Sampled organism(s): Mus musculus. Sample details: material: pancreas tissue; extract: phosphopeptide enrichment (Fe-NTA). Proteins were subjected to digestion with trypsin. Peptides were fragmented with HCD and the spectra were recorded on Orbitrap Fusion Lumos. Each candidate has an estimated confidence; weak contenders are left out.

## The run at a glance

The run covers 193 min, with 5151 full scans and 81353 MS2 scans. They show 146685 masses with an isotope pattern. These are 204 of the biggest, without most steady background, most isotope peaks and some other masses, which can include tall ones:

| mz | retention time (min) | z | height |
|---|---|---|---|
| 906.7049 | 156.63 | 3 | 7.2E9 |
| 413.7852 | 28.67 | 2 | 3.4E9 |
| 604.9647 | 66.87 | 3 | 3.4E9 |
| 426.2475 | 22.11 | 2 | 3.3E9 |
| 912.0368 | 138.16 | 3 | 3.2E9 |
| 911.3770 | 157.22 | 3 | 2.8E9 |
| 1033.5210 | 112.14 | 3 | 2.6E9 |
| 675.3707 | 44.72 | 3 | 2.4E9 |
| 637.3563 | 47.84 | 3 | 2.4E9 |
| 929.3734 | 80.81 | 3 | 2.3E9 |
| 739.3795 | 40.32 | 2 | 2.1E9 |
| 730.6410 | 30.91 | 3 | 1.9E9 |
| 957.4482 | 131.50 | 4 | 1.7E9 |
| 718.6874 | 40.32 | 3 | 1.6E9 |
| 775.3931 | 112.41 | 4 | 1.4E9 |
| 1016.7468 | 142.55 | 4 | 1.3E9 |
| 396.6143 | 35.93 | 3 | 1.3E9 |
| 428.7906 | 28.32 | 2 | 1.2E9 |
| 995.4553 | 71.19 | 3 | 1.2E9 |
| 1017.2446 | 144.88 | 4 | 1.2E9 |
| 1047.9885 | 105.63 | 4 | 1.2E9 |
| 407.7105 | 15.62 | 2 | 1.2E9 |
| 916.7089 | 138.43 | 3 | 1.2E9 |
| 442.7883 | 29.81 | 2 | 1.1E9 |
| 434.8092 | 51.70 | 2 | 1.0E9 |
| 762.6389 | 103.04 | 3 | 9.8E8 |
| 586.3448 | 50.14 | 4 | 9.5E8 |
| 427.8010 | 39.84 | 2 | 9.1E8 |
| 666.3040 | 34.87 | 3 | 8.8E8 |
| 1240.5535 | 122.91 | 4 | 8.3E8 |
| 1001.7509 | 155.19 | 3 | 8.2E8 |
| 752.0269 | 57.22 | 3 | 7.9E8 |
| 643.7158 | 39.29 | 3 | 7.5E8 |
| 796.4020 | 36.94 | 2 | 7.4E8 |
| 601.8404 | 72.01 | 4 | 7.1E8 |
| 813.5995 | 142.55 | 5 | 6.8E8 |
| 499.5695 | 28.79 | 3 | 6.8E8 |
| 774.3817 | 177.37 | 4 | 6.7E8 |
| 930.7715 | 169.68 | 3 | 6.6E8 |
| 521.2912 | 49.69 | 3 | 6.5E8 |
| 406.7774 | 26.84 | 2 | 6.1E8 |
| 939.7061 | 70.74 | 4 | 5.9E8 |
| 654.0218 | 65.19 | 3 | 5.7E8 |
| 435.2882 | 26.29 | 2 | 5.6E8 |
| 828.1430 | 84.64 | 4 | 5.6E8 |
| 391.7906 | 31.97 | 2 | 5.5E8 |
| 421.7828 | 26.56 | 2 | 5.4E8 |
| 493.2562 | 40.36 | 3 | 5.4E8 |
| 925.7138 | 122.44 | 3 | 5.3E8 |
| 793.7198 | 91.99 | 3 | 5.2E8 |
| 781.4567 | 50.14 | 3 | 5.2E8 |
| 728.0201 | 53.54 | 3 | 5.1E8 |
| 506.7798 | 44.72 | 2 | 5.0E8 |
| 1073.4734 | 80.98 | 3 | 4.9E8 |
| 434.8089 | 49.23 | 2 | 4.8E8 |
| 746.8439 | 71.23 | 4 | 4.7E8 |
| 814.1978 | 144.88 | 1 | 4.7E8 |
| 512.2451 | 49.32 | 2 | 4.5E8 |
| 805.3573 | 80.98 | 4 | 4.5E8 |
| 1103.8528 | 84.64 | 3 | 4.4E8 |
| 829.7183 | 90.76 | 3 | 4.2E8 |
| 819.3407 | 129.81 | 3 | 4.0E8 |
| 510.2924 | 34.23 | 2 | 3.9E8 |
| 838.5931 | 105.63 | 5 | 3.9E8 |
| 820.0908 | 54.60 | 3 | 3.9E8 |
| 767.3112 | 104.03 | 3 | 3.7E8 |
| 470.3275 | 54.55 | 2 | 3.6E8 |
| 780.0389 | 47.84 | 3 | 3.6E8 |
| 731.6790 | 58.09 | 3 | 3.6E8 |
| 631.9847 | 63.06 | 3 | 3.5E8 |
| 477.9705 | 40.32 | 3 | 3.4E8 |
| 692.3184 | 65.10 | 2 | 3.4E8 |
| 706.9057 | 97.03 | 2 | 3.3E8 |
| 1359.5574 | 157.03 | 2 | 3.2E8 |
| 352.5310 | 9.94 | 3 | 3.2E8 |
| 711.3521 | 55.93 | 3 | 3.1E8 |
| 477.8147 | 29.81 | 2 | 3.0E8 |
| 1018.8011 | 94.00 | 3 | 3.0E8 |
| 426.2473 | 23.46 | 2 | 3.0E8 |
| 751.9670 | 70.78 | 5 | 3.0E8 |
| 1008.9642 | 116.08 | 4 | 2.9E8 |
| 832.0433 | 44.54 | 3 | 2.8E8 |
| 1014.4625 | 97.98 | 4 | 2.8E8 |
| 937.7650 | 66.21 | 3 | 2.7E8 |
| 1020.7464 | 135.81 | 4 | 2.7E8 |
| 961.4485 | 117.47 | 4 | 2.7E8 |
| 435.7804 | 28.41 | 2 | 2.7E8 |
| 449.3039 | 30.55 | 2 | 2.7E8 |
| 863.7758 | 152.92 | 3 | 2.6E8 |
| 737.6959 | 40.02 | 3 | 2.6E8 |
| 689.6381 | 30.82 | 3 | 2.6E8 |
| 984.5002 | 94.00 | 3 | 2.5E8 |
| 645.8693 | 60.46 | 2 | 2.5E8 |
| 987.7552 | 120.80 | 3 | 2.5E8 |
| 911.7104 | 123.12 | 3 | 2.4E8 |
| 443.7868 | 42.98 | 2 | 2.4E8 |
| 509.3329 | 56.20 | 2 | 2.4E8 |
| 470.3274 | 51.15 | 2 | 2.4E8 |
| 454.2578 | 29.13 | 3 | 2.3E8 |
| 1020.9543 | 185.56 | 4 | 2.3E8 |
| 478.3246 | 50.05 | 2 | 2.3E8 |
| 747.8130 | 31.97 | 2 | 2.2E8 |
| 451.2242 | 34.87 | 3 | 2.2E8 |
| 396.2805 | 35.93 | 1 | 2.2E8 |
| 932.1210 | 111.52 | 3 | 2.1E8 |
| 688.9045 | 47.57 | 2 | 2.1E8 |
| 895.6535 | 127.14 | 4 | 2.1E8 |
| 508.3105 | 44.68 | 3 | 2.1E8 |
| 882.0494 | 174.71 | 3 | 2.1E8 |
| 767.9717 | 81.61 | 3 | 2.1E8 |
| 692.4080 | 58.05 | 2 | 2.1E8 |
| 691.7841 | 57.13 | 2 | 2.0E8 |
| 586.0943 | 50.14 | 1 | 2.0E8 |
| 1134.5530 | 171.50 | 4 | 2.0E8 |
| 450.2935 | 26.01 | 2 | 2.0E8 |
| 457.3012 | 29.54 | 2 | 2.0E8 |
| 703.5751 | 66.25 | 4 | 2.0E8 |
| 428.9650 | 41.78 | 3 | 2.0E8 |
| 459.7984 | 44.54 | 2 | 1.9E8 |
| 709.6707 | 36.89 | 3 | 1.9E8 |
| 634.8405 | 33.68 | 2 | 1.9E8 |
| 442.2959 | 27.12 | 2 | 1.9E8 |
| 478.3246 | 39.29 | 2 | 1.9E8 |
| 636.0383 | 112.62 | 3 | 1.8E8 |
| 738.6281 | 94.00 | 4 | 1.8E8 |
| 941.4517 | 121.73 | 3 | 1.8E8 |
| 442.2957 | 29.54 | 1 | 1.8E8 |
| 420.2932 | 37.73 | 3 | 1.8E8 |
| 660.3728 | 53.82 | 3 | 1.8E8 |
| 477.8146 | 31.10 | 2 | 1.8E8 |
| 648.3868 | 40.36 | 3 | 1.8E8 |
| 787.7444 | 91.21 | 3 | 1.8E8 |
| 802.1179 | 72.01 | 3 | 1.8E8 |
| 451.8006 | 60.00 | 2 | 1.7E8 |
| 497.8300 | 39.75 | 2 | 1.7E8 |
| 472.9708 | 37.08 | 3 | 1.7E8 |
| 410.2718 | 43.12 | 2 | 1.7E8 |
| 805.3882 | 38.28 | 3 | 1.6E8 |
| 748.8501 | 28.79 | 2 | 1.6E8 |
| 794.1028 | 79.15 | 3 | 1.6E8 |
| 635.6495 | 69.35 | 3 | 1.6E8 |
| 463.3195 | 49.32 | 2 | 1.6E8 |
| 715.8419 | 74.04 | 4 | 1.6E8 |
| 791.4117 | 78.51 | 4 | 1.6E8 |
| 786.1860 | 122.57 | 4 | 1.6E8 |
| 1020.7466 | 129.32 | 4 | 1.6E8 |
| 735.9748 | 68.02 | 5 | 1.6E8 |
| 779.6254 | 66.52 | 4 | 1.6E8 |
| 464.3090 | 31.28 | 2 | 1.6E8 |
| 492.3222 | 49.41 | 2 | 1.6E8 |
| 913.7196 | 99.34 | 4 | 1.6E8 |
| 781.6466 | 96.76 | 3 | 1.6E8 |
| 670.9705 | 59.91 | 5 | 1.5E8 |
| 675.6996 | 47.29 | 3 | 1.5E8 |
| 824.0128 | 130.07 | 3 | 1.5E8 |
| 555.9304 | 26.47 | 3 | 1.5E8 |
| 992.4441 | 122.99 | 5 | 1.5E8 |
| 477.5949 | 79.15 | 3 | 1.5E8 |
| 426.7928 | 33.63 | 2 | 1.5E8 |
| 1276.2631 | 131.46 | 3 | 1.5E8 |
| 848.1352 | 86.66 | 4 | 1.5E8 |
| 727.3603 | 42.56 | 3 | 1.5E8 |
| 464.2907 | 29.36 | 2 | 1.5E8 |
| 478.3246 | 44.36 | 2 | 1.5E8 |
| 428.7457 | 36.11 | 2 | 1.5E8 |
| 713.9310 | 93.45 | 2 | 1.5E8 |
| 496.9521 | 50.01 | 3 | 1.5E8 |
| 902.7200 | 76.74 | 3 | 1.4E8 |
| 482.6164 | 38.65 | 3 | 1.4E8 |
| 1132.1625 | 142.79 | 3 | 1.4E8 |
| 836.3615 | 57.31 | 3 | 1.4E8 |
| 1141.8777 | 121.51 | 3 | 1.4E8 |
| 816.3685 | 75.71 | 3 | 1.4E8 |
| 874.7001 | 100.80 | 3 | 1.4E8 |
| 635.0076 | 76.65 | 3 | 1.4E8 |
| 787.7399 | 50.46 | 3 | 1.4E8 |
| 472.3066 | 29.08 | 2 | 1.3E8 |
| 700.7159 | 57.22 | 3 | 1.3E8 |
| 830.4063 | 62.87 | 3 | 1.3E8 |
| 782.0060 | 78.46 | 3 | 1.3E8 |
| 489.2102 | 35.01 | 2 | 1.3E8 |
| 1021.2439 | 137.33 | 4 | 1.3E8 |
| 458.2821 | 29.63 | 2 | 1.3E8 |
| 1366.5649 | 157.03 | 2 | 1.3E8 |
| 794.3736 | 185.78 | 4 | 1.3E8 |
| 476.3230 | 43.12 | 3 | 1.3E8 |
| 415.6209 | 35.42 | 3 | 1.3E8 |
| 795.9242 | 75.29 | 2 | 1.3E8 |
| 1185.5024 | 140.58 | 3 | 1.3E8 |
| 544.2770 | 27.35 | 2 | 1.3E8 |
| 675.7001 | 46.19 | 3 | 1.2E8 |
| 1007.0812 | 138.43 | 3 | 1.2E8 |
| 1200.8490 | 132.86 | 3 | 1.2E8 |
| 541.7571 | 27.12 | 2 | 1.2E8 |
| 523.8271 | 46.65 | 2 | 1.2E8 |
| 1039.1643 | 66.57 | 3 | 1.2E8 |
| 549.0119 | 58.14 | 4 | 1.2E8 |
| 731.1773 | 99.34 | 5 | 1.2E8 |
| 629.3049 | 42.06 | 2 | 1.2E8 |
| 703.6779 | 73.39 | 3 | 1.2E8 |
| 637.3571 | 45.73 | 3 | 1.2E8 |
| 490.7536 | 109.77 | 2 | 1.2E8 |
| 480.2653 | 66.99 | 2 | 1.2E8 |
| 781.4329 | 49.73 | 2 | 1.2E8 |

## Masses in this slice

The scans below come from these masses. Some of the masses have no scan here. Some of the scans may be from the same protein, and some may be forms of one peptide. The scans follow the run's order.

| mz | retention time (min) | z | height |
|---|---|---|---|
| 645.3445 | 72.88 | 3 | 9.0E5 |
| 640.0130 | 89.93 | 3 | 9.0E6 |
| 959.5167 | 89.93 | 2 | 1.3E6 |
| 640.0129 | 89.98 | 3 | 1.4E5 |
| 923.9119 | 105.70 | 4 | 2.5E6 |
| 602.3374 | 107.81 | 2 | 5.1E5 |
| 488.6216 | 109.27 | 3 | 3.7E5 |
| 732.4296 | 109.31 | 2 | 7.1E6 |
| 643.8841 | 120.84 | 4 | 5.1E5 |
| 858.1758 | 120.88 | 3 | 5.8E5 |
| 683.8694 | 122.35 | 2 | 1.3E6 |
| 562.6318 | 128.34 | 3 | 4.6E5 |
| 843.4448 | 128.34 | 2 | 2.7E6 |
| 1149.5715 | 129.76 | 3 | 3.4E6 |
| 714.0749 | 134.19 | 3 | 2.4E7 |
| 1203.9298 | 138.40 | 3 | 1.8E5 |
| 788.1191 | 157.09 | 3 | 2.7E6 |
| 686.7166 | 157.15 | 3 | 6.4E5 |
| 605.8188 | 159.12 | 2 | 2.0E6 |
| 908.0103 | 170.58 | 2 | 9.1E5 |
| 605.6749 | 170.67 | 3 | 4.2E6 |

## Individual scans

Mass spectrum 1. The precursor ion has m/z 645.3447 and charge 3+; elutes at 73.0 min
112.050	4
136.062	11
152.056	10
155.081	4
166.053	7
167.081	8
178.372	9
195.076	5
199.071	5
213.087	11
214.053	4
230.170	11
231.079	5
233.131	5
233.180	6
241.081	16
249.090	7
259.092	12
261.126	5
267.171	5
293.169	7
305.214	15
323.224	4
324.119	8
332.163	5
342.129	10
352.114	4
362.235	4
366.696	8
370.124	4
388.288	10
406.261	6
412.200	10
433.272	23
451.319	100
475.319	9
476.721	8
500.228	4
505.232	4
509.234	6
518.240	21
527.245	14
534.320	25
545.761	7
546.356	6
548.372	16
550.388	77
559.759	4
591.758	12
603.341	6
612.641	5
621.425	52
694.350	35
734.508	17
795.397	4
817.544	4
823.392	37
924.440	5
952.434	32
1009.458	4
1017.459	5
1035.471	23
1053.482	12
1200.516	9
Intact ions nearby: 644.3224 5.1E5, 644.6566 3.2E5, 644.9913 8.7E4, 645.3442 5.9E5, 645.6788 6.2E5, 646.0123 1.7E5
Peak assignments: 451.319 -> y1; 550.388 -> y2; 621.425 -> y3; 734.508 -> y4; 433.272 -> b1; 534.320 -> b2; 694.350 -> b3; 823.392 -> b4; 952.434 -> b5; 1053.482 -> b6; 1200.516 -> b7; 817.544 -> y5-CH4SO; 1035.471 -> b6-H2O; 795.397 -> a4; 924.440 -> a5; 231.079 -> internal-TM(ox)-H2O; 233.131 -> internal-M(ox)L-CO; 241.081 -> internal-EE-H2O; 249.090 -> internal-TM(ox); 259.092 -> internal-EE; 261.126 -> internal-M(ox)L; 332.163 -> internal-M(ox)LA; 305.214 -> whole tag
Suggested sequence: (tmtpro)-QTC(cam)EETM(ox)LAVK(tmtpro) (secure, 99%)

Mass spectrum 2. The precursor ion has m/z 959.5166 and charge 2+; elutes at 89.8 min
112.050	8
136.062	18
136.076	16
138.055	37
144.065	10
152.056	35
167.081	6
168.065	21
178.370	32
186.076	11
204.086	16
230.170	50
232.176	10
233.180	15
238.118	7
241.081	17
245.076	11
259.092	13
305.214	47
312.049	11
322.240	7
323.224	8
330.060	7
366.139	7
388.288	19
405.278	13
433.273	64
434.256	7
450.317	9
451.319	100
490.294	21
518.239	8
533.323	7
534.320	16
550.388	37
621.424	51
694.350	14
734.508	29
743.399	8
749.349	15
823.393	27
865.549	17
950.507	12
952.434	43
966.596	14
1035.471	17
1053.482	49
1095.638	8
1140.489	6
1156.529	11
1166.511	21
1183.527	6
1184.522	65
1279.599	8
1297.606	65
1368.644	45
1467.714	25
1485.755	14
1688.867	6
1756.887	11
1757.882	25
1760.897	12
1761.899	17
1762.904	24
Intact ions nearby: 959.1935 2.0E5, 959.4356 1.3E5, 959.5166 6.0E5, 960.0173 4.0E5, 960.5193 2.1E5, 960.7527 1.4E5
Compared with scan 1, the neutral mass is about 15.99 Da lighter. Shared peaks include scan 1's b3, b4, b5, b6, y1, y2, y3 and y4. Moved by the same mass: that scan's b7 to 1184.522.
Peak assignments: 451.319 -> y1; 550.388 -> y2; 621.424 -> y3; 734.508 -> y4; 865.549 -> y5; 966.596 -> y6; 1095.638 -> y7; 1485.755 -> y10; 433.273 -> b1; 534.320 -> b2; 694.350 -> b3; 823.393 -> b4; 952.434 -> b5; 1053.482 -> b6; 1184.522 -> b7; 1297.606 -> b8; 1368.644 -> b9; 1467.714 -> b10; 1035.471 -> b6-H2O; 1166.511 -> b7-H2O; 1279.599 -> b8-H2O; 405.278 -> a1; 1156.529 -> a7; 950.507 -> precursor-H2O^2; 241.081 -> internal-EE-H2O; 259.092 -> internal-EE; 305.214 -> whole tag
Suggested sequence: (tmtpro)-QTC(cam)EETMLAVK(tmtpro) (secure, 99%)

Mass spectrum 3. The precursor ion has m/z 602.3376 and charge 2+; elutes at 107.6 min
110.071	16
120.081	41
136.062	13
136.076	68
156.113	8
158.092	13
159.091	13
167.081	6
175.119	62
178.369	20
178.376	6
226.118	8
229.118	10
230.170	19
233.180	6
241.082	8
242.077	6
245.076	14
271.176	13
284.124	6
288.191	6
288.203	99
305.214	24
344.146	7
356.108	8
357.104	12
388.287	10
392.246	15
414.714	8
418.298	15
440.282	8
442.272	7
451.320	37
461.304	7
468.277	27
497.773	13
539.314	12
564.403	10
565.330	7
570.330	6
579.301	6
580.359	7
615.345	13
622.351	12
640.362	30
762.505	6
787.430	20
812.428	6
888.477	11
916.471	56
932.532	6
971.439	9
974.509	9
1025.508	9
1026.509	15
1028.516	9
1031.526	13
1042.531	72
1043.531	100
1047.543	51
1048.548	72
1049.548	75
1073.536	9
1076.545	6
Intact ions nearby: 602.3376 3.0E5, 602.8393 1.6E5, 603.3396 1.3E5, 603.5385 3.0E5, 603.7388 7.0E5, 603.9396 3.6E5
Peak assignments: 175.119 -> y1; 288.203 -> y2; 812.428 -> y6; 392.246 -> b1; 539.314 -> b2; 640.362 -> b3; 787.430 -> b4; 916.471 -> b5; 158.092 -> y1-NH3; 271.176 -> y2-NH3; 622.351 -> b3-H2O; 888.477 -> a5; 120.081 -> imm F; 305.214 -> whole tag
Suggested sequence: (tmtpro)-SFTFELR (secure, 99%)

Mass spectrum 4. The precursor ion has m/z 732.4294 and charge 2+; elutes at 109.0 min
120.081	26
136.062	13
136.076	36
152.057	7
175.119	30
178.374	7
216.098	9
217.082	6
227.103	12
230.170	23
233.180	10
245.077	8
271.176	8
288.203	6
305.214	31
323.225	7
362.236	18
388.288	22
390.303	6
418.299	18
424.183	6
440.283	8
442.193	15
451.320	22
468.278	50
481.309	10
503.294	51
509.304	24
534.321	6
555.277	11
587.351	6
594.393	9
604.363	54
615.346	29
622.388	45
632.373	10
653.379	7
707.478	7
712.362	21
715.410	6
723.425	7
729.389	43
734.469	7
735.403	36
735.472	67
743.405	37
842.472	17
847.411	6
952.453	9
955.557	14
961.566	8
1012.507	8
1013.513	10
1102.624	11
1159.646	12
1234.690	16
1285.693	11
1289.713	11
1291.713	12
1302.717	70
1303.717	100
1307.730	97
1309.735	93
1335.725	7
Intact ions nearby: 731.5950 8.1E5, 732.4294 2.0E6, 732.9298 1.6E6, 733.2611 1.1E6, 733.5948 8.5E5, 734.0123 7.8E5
Peak assignments: 175.119 -> y1; 288.203 -> y2; 503.294 -> y4; 729.389 -> y6; 842.472 -> y7; 955.557 -> y8; 1102.624 -> y9; 362.236 -> b1; 509.304 -> b2; 622.388 -> b3; 735.472 -> b4; 961.566 -> b6; 271.176 -> y2-NH3; 712.362 -> y6-NH3; 481.309 -> a2; 594.393 -> a3; 707.478 -> a4; 723.425 -> precursor-H2O^2; 442.193 -> internal-PESQ; 555.277 -> internal-PESQI; 120.081 -> imm F; 305.214 -> whole tag
Suggested sequence: (tmtpro)-GFLLPESQIR (secure, 99%)

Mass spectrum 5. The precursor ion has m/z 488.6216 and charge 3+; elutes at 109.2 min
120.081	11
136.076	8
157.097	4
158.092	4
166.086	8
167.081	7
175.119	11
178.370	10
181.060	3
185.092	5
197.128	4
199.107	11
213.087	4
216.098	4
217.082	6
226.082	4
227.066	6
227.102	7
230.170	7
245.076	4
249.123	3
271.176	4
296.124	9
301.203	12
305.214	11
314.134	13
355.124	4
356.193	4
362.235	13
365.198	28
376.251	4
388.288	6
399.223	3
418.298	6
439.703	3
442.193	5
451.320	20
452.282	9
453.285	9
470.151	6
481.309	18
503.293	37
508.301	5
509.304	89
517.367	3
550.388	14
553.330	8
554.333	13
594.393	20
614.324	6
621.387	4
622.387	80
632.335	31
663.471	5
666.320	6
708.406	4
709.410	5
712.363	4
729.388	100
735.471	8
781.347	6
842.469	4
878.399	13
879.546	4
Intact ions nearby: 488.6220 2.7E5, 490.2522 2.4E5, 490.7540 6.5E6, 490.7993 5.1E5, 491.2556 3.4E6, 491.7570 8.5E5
The same neutral mass as scan 4, in a different charge state and at about the same time. Recurring here: scan 4's b1, b2, b3, b4, y1, y4, y6 and y7.
Peak assignments: 175.119 -> y1; 503.293 -> y4; 632.335 -> y5; 729.388 -> y6; 365.198 -> y6^2; 842.469 -> y7; 362.235 -> b1; 509.304 -> b2; 622.387 -> b3; 735.471 -> b4; 158.092 -> y1-NH3; 271.176 -> y2-NH3; 614.324 -> y5-H2O; 712.363 -> y6-NH3; 356.193 -> y6-H2O^2; 481.309 -> a2; 594.393 -> a3; 199.107 -> internal-PE-CO; 216.098 -> internal-SQ; 217.082 -> internal-ES; 227.102 -> internal-PE; 296.124 -> internal-PES-H2O; 314.134 -> internal-PES; 442.193 -> internal-PESQ; 120.081 -> imm F; 305.214 -> whole tag
Suggested sequence: (tmtpro)-GFLLPESQIR (secure, 99%)

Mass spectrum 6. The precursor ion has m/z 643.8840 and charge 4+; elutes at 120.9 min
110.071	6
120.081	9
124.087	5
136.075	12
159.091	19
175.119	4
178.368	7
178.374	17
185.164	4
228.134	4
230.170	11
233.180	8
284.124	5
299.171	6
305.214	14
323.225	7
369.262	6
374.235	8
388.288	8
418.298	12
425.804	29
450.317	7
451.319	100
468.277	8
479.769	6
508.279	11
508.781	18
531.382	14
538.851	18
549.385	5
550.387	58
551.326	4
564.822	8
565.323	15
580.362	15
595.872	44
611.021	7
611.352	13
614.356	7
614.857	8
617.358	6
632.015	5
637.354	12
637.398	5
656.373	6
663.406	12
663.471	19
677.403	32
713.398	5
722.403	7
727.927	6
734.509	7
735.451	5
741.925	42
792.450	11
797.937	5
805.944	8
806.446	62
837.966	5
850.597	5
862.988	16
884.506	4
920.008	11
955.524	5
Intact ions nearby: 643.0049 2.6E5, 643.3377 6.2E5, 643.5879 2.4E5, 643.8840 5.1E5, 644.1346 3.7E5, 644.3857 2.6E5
Peak assignments: 451.319 -> y1; 550.387 -> y2; 663.471 -> y3; 734.509 -> y4; 369.262 -> b1^2; 850.597 -> b2; 425.804 -> b2^2; 538.851 -> b4^2; 595.872 -> b5^2; 677.403 -> b6^2; 741.925 -> b7^2; 806.446 -> b8^2; 862.988 -> b9^2; 920.008 -> b10^2; 955.524 -> b11^2; 797.937 -> b8-NH3^2; 228.134 -> internal-LN; 299.171 -> internal-LNA; 136.075 -> imm Y; 305.214 -> whole tag
Suggested sequence: (tmtpro)-K(tmtpro)LPENYEELNALVK(tmtpro) (secure, 99%)

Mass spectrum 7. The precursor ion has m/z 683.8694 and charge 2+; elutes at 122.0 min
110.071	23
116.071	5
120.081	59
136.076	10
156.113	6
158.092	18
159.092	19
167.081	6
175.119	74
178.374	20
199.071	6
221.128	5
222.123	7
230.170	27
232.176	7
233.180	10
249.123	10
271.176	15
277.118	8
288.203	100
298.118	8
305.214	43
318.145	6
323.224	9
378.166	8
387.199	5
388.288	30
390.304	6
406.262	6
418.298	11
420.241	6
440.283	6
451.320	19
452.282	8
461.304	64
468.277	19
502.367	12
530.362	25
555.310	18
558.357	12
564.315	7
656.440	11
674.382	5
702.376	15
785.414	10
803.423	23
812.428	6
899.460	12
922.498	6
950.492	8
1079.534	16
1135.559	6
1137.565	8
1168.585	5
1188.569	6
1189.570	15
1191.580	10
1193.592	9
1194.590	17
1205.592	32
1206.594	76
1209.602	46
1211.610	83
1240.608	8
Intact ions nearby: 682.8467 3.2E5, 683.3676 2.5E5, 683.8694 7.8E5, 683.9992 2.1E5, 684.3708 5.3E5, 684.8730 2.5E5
Compared with scan 3, the neutral mass is about 163.06 Da heavier. Shared peaks include that scan's y1, y2 and y6. Moved by the same mass: that scan's b1 to 555.310 (b2 here), b2 to 702.376 (b3 here), b3 to 803.423 (b4 here), b4 to 950.492 (b5 here), b5 to 1079.534 (b6 here).
Peak assignments: 175.119 -> y1; 288.203 -> y2; 564.315 -> y4; 812.428 -> y6; 899.460 -> y7; 468.277 -> b1; 555.310 -> b2; 702.376 -> b3; 803.423 -> b4; 950.492 -> b5; 1079.534 -> b6; 158.092 -> y1-NH3; 271.176 -> y2-NH3; 785.414 -> b4-H2O; 440.283 -> a1; 674.382 -> a3; 922.498 -> a5; 378.166 -> internal-TFE; 120.081 -> imm F; 136.076 -> imm Y; 305.214 -> whole tag
Suggested sequence: (tmtpro)-YSFTFELR (secure, 99%)

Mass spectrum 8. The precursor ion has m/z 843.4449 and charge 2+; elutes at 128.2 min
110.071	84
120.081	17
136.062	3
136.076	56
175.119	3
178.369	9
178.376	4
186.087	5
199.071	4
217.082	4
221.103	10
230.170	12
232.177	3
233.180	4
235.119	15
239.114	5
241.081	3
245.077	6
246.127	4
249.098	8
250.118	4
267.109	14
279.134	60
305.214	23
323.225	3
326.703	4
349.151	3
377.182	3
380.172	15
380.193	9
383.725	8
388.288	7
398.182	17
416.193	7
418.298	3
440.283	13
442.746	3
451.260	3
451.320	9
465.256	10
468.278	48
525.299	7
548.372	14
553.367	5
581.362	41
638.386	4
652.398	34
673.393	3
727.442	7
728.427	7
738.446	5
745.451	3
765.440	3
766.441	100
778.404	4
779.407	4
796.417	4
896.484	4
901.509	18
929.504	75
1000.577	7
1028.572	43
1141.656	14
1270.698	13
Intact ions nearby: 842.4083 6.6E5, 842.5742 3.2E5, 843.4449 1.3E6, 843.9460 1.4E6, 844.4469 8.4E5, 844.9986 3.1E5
Peak assignments: 279.134 -> y2; 416.193 -> y3; 468.278 -> b1; 581.362 -> b2; 652.398 -> b3; 766.441 -> b4; 929.504 -> b5; 1028.572 -> b6; 1141.656 -> b7; 1270.698 -> b8; 398.182 -> y3-H2O; 440.283 -> a1; 553.367 -> a2; 738.446 -> a4; 901.509 -> a5; 1000.577 -> a6; 186.087 -> internal-AN; 235.119 -> internal-HP; 239.114 -> internal-EH-CO; 249.098 -> internal-EH-H2O; 267.109 -> internal-EH; 349.151 -> internal-ANY; 377.182 -> internal-NYV; 380.193 -> internal-LEH; 110.071 -> imm H; 136.076 -> imm Y; 305.214 -> whole tag
Suggested sequence: (tmtpro)-YIANYVLEHPY (secure, 99%)

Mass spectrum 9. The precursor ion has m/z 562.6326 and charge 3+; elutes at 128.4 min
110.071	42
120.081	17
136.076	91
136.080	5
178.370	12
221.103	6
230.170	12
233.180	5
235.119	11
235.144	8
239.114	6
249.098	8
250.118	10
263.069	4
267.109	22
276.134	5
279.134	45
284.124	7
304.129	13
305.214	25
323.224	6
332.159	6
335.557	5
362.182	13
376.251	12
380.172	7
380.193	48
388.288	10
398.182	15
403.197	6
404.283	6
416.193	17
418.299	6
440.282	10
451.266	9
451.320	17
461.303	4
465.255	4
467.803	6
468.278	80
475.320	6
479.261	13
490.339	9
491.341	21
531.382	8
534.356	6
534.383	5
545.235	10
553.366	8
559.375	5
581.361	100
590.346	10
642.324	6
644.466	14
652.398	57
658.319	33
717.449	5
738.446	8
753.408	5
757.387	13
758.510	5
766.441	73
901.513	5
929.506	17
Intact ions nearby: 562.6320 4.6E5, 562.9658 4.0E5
Same neutral mass as scan 8, in a different charge state and at about the same time. The peaks in common include scan 8's b1, b2, b3, b4, b5, y2 and y3.
Peak assignments: 279.134 -> y2; 416.193 -> y3; 545.235 -> y4; 658.319 -> y5; 757.387 -> y6; 468.278 -> b1; 581.361 -> b2; 652.398 -> b3; 766.441 -> b4; 929.506 -> b5; 398.182 -> y3-H2O; 440.282 -> a1; 553.366 -> a2; 738.446 -> a4; 901.513 -> a5; 235.119 -> internal-HP; 239.114 -> internal-EH-CO; 249.098 -> internal-EH-H2O; 267.109 -> internal-EH; 362.182 -> internal-LEH-H2O; 380.193 -> internal-LEH; 479.261 -> internal-VLEH; 110.071 -> imm H; 136.076 -> imm Y; 305.214 -> whole tag
Suggested sequence: (tmtpro)-YIANYVLEHPY (secure, 99%)

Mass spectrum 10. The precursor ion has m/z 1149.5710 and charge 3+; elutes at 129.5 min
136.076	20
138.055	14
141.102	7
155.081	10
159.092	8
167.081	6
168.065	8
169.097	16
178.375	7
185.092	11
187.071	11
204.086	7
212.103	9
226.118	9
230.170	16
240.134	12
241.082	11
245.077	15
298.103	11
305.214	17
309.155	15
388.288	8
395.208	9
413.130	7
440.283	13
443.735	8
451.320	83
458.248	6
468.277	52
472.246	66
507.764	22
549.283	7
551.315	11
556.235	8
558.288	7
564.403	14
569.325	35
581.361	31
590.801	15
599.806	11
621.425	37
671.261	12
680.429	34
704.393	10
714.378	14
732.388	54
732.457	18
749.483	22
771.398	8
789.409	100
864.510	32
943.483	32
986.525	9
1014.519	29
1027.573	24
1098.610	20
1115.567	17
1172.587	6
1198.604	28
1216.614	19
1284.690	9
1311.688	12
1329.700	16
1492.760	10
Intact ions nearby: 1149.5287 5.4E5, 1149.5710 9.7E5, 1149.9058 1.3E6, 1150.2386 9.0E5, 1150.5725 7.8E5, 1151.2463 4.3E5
Peak assignments: 451.320 -> y1; 564.403 -> y2; 621.425 -> y3; 749.483 -> y4; 864.510 -> y5; 1027.573 -> y6; 1098.610 -> y7; 1284.690 -> y8; 468.277 -> b1; 569.325 -> b2; 732.388 -> b3; 789.409 -> b4; 943.483 -> b6; 1014.519 -> b7; 1115.567 -> b8; 1216.614 -> b9; 1329.700 -> b10; 1492.760 -> b11; 732.457 -> y4-NH3; 551.315 -> b2-H2O; 714.378 -> b3-H2O; 771.398 -> b4-H2O; 1198.604 -> b9-H2O; 1311.688 -> b10-H2O; 440.283 -> a1; 704.393 -> a3; 986.525 -> a7; 141.102 -> internal-PA-CO; 155.081 -> internal-GP; 169.097 -> internal-PA; 212.103 -> internal-GPG; 226.118 -> internal-PGA; 240.134 -> internal-PAA; 136.076 -> imm Y; 159.092 -> imm W; 305.214 -> whole tag
Suggested sequence: (tmtpro)-YTYGPGATTIYPAAGGSDDWAYDQGIK(tmtpro) (secure, 99%)

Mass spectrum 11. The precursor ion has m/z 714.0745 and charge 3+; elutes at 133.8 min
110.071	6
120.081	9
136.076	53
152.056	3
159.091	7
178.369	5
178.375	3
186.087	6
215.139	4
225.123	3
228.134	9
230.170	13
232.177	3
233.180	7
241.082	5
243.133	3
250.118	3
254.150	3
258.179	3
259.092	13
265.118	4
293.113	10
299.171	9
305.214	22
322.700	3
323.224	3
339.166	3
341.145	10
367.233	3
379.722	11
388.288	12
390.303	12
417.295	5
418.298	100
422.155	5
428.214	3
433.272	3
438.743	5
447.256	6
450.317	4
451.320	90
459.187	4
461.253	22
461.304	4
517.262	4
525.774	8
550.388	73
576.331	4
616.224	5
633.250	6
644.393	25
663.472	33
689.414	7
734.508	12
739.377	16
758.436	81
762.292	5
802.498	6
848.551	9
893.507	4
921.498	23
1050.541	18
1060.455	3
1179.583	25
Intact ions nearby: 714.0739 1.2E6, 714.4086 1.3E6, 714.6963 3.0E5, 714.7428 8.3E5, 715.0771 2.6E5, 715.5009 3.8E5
Compared with scan 6, the neutral mass is about 432.31 Da lighter. The peaks in common include that scan's y1, y2, y3 and y4. Shifted by that mass: scan 6's b2 to 418.298 (b1 here).
Peak assignments: 451.320 -> y1; 550.388 -> y2; 663.472 -> y3; 734.508 -> y4; 848.551 -> y5; 418.298 -> b1; 644.393 -> b3; 758.436 -> b4; 921.498 -> b5; 1050.541 -> b6; 1179.583 -> b7; 390.303 -> a1; 893.507 -> a5; 186.087 -> internal-NA; 215.139 -> internal-EL-CO; 225.123 -> internal-EL-H2O; 228.134 -> internal-LN; 241.082 -> internal-EE-H2O; 243.133 -> internal-EL; 259.092 -> internal-EE; 265.118 -> internal-YE-CO; 293.113 -> internal-YE; 299.171 -> internal-LNA; 341.145 -> internal-PEN; 422.155 -> internal-YEE; 428.214 -> internal-ELNA; 633.250 -> internal-PENYE; 762.292 -> internal-PENYEE; 136.076 -> imm Y; 305.214 -> whole tag
Suggested sequence: (tmtpro)-LPENYEELNALVK(tmtpro) (secure, 99%)

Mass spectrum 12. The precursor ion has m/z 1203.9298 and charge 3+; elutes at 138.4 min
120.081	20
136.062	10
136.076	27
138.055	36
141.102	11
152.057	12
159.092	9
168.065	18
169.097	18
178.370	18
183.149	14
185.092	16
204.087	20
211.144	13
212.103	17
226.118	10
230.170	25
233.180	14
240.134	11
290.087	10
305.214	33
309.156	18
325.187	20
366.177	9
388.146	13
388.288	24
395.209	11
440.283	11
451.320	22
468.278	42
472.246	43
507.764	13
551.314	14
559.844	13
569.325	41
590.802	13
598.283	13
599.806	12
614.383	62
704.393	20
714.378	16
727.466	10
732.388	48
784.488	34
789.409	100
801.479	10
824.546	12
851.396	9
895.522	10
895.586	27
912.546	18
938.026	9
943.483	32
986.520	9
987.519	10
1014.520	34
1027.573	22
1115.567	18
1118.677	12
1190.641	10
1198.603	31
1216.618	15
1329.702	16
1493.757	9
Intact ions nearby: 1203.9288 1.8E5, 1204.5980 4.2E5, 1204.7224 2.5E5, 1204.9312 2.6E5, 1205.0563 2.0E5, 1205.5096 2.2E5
Compared with scan 10, the neutral mass is about 163.08 Da heavier. Recurring here: scan 10's b2, b3, b4, b6, b7, b8, b9 and b10. Moved by the same mass: that scan's y1 to 614.383 (y2 here), y2 to 727.466 (y3 here), y3 to 784.488 (y4 here), y4 to 912.546 (y5 here), y5 to 1027.573 (y6 here).
Peak assignments: 614.383 -> y2; 727.466 -> y3; 784.488 -> y4; 912.546 -> y5; 1027.573 -> y6; 1190.641 -> y7; 468.278 -> b1; 569.325 -> b2; 732.388 -> b3; 789.409 -> b4; 943.483 -> b6; 1014.520 -> b7; 1115.567 -> b8; 1216.618 -> b9; 1329.702 -> b10; 895.522 -> y5-NH3; 551.314 -> b2-H2O; 714.378 -> b3-H2O; 1198.603 -> b9-H2O; 440.283 -> a1; 704.393 -> a3; 986.520 -> a7; 141.102 -> internal-PA-CO; 169.097 -> internal-PA; 212.103 -> internal-GPG; 226.118 -> internal-PGA; 240.134 -> internal-PAA; 136.076 -> imm Y; 159.092 -> imm W; 305.214 -> whole tag; 987.519 -> a7 iso1
Suggested sequence: (tmtpro)-YTYGPGATTIYPAAGGSDDWAYDQGIK(tmtpro)Y (secure, 99%)

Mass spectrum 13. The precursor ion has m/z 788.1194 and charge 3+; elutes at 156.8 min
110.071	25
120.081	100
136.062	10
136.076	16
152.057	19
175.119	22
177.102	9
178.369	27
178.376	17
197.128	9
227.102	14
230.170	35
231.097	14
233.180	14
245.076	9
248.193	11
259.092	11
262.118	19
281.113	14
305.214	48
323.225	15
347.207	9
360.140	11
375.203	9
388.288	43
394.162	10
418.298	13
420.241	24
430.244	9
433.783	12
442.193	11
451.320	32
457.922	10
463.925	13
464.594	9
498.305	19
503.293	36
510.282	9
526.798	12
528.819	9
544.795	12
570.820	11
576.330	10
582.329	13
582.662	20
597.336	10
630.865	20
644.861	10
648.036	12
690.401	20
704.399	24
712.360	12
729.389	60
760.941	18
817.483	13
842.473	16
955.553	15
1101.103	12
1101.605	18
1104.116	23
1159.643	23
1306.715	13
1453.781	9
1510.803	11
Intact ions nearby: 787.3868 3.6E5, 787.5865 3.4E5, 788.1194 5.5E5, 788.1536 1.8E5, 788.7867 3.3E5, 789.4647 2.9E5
Compared with scan 4, the neutral mass is about 898.49 Da heavier. Shared peaks include that scan's y1, y4, y6, y7 and y8.
Peak assignments: 175.119 -> y1; 503.293 -> y4; 729.389 -> y6; 842.473 -> y7; 955.553 -> y8; 1159.643 -> y10; 1306.715 -> y11; 1453.781 -> y12; 1510.803 -> y13; 420.241 -> b1; 528.819 -> b4^2; 630.865 -> b6^2; 704.399 -> b7^2; 760.941 -> b8^2; 817.483 -> b9^2; 712.360 -> y6-NH3; 644.861 -> y11-H2O^2; 442.193 -> internal-PESQ; 120.081 -> imm F; 305.214 -> whole tag
Suggested sequence: (tmtpro)-DK(tmtpro)GFFGFLLPESQIR (secure, 99%)

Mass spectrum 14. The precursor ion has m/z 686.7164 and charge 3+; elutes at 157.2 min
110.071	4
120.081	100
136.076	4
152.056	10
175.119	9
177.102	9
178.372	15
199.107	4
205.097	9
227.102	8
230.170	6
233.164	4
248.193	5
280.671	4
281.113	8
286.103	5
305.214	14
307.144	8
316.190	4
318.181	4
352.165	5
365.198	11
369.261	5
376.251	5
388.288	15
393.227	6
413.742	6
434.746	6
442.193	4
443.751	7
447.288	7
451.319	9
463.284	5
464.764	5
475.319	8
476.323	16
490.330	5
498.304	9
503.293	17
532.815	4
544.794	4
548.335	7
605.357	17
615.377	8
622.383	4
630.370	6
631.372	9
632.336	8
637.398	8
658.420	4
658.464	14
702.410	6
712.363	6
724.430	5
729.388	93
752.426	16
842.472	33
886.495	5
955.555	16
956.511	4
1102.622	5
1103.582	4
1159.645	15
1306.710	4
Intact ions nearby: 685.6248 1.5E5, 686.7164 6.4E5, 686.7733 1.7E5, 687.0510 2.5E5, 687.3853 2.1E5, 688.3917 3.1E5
Against scan 13, this peptide measures about 304.21 Da lighter. Shared peaks include that scan's y1, y4, y6, y7, y8, y10 and y11.
Peak assignments: 175.119 -> y1; 503.293 -> y4; 632.336 -> y5; 729.388 -> y6; 365.198 -> y6^2; 842.472 -> y7; 955.555 -> y8; 1102.622 -> y9; 1159.645 -> y10; 1306.710 -> y11; 548.335 -> b2; 605.357 -> b3; 752.426 -> b4; 956.511 -> b6; 1103.582 -> b7; 712.363 -> y6-NH3; 724.430 -> a4; 177.102 -> internal-GF-CO; 199.107 -> internal-PE-CO; 205.097 -> internal-GF; 227.102 -> internal-PE; 318.181 -> internal-GFL; 352.165 -> internal-GFF; 442.193 -> internal-PESQ; 490.330 -> internal-K(tmtpro)G; 637.398 -> internal-K(tmtpro)GF; 120.081 -> imm F; 305.214 -> whole tag
Suggested sequence: DK(tmtpro)GFFGFLLPESQIR (secure, 99%)

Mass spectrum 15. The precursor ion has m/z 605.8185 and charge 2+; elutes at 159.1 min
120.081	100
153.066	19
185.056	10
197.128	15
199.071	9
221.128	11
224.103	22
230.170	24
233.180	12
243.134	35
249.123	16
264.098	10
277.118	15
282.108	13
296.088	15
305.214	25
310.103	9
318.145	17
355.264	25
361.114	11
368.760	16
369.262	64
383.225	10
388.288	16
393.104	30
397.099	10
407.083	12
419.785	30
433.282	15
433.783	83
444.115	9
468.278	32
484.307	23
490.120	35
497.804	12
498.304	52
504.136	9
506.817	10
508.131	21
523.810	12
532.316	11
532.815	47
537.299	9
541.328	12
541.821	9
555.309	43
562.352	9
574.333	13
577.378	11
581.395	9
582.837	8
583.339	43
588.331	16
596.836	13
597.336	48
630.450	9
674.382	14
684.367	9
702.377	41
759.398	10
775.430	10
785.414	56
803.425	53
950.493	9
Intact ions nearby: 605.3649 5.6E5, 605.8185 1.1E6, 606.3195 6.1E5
Relative to scan 7, this peptide measures about 156.10 Da lighter. Shared peaks include that scan's b1, b2, b3, b4 and b5.
Peak assignments: 468.278 -> b1; 555.309 -> b2; 702.377 -> b3; 803.425 -> b4; 950.493 -> b5; 243.134 -> y2-H2O; 537.299 -> b2-H2O; 684.367 -> b3-H2O; 785.414 -> b4-H2O; 674.382 -> a3; 775.430 -> a4; 120.081 -> imm F; 305.214 -> whole tag
Suggested sequence: (tmtpro)-YSFTFEL (probable, 95%)

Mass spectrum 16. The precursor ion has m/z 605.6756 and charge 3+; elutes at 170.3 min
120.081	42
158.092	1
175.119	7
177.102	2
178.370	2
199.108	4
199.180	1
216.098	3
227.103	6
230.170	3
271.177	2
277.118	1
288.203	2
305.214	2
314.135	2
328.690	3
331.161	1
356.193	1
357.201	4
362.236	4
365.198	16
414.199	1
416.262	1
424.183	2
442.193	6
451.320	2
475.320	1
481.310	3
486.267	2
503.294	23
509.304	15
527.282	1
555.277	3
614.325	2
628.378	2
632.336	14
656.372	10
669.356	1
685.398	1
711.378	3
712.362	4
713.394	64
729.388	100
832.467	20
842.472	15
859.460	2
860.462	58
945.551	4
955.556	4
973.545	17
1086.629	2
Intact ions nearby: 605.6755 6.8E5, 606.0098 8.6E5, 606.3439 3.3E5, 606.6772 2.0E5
Relative to scan 14, the neutral mass is about 243.12 Da lighter. Shared peaks include that scan's y1, y4, y5, y6, y6^2, y7 and y8. Shifted by that mass: scan 14's b3 to 362.236 (b1 here), b4 to 509.304 (b2 here), b6 to 713.394 (b4 here), b7 to 860.462 (b5 here).
Peak assignments: 175.119 -> y1; 288.203 -> y2; 416.262 -> y3; 503.294 -> y4; 632.336 -> y5; 729.388 -> y6; 365.198 -> y6^2; 842.472 -> y7; 955.556 -> y8; 362.236 -> b1; 509.304 -> b2; 656.372 -> b3; 713.394 -> b4; 860.462 -> b5; 973.545 -> b6; 1086.629 -> b7; 158.092 -> y1-NH3; 271.177 -> y2-NH3; 486.267 -> y4-NH3; 614.325 -> y5-H2O; 711.378 -> y6-H2O; 712.362 -> y6-NH3; 356.193 -> y6-H2O^2; 481.310 -> a2; 628.378 -> a3; 685.398 -> a4; 832.467 -> a5; 945.551 -> a6; 199.108 -> internal-PE-CO; 216.098 -> internal-SQ; 227.103 -> internal-PE; 314.135 -> internal-PES; 442.193 -> internal-PESQ; 555.277 -> internal-PESQI; 120.081 -> imm F; 305.214 -> whole tag
Suggested sequence: (tmtpro)-GFFGFLLPESQIR (secure, 99%)

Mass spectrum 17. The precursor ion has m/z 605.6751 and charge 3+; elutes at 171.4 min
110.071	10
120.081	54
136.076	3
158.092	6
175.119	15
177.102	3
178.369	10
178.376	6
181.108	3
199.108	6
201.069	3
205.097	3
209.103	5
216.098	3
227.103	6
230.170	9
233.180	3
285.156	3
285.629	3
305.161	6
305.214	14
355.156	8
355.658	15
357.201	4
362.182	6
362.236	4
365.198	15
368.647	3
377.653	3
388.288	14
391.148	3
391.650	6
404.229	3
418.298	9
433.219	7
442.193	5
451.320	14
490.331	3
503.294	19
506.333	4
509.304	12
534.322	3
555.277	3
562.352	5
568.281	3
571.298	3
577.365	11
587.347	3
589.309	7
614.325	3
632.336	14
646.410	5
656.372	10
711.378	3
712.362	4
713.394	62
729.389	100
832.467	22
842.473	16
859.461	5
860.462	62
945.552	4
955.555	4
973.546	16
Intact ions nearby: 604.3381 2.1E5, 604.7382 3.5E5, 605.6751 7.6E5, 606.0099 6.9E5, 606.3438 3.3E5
The same precursor as scan 16. Shared peaks include that scan's b6, y1, y4, y5, y6, y6^2, y7 and y8.
Peak assignments: 175.119 -> y1; 503.294 -> y4; 632.336 -> y5; 729.389 -> y6; 365.198 -> y6^2; 842.473 -> y7; 955.555 -> y8; 362.236 -> b1; 509.304 -> b2; 656.372 -> b3; 713.394 -> b4; 860.462 -> b5; 973.546 -> b6; 158.092 -> y1-NH3; 614.325 -> y5-H2O; 711.378 -> y6-H2O; 712.362 -> y6-NH3; 832.467 -> a5; 945.552 -> a6; 177.102 -> internal-FG-CO; 199.108 -> internal-PE-CO; 205.097 -> internal-FG; 216.098 -> internal-SQ; 227.103 -> internal-PE; 442.193 -> internal-PESQ; 555.277 -> internal-PESQI; 120.081 -> imm F; 305.214 -> whole tag
Suggested sequence: (tmtpro)-GFFGFLLPESQIR (secure, 99%)

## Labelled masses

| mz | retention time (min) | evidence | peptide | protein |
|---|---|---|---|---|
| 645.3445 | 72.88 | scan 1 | (tmtpro)-QTC(cam)EETM(ox)LAVK(tmtpro) | Cpb1 |
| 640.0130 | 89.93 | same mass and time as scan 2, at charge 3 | (tmtpro)-QTC(cam)EETMLAVK(tmtpro) | Cpb1 |
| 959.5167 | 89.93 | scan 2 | (tmtpro)-QTC(cam)EETMLAVK(tmtpro) | Cpb1 |
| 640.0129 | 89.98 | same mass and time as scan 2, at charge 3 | (tmtpro)-QTC(cam)EETMLAVK(tmtpro) | Cpb1 |
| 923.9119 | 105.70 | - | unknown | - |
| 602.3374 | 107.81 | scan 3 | (tmtpro)-SFTFELR | Cpb1 |
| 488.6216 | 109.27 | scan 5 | (tmtpro)-GFLLPESQIR | Cpb1 |
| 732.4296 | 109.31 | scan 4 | (tmtpro)-GFLLPESQIR | Cpb1 |
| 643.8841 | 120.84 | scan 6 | (tmtpro)-K(tmtpro)LPENYEELNALVK(tmtpro) | Cpb1 |
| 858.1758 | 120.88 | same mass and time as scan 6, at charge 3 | (tmtpro)-K(tmtpro)LPENYEELNALVK(tmtpro) | Cpb1 |
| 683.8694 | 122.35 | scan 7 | (tmtpro)-YSFTFELR | Cpb1 |
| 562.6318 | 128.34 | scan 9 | (tmtpro)-YIANYVLEHPY | Cpb1 |
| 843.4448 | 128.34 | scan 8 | (tmtpro)-YIANYVLEHPY | Cpb1 |
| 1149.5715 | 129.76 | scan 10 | (tmtpro)-YTYGPGATTIYPAAGGSDDWAYDQGIK(tmtpro) | Cpb1 |
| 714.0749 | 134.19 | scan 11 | (tmtpro)-LPENYEELNALVK(tmtpro) | Cpb1 |
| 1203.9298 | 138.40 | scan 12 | (tmtpro)-YTYGPGATTIYPAAGGSDDWAYDQGIK(tmtpro)Y | Cpb1 |
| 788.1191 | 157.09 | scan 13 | (tmtpro)-DK(tmtpro)GFFGFLLPESQIR | Cpb1 |
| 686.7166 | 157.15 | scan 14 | DK(tmtpro)GFFGFLLPESQIR | Cpb1 |
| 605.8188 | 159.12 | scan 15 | (tmtpro)-YSFTFEL | Cpb1 |
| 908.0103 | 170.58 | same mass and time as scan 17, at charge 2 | (tmtpro)-GFFGFLLPESQIR | Cpb1 |
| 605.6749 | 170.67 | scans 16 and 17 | (tmtpro)-GFFGFLLPESQIR | Cpb1 |

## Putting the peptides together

- Scans 1, 2, 3, 4, 5, 6, 7, 8, 9, 10, 11, 12, 13, 14, 15, 16 and 17: 12 peptides of Carboxypeptidase B (Cpb1, B2RS76). These scans cover residues 317-330 and 344-415 of its 415 residues.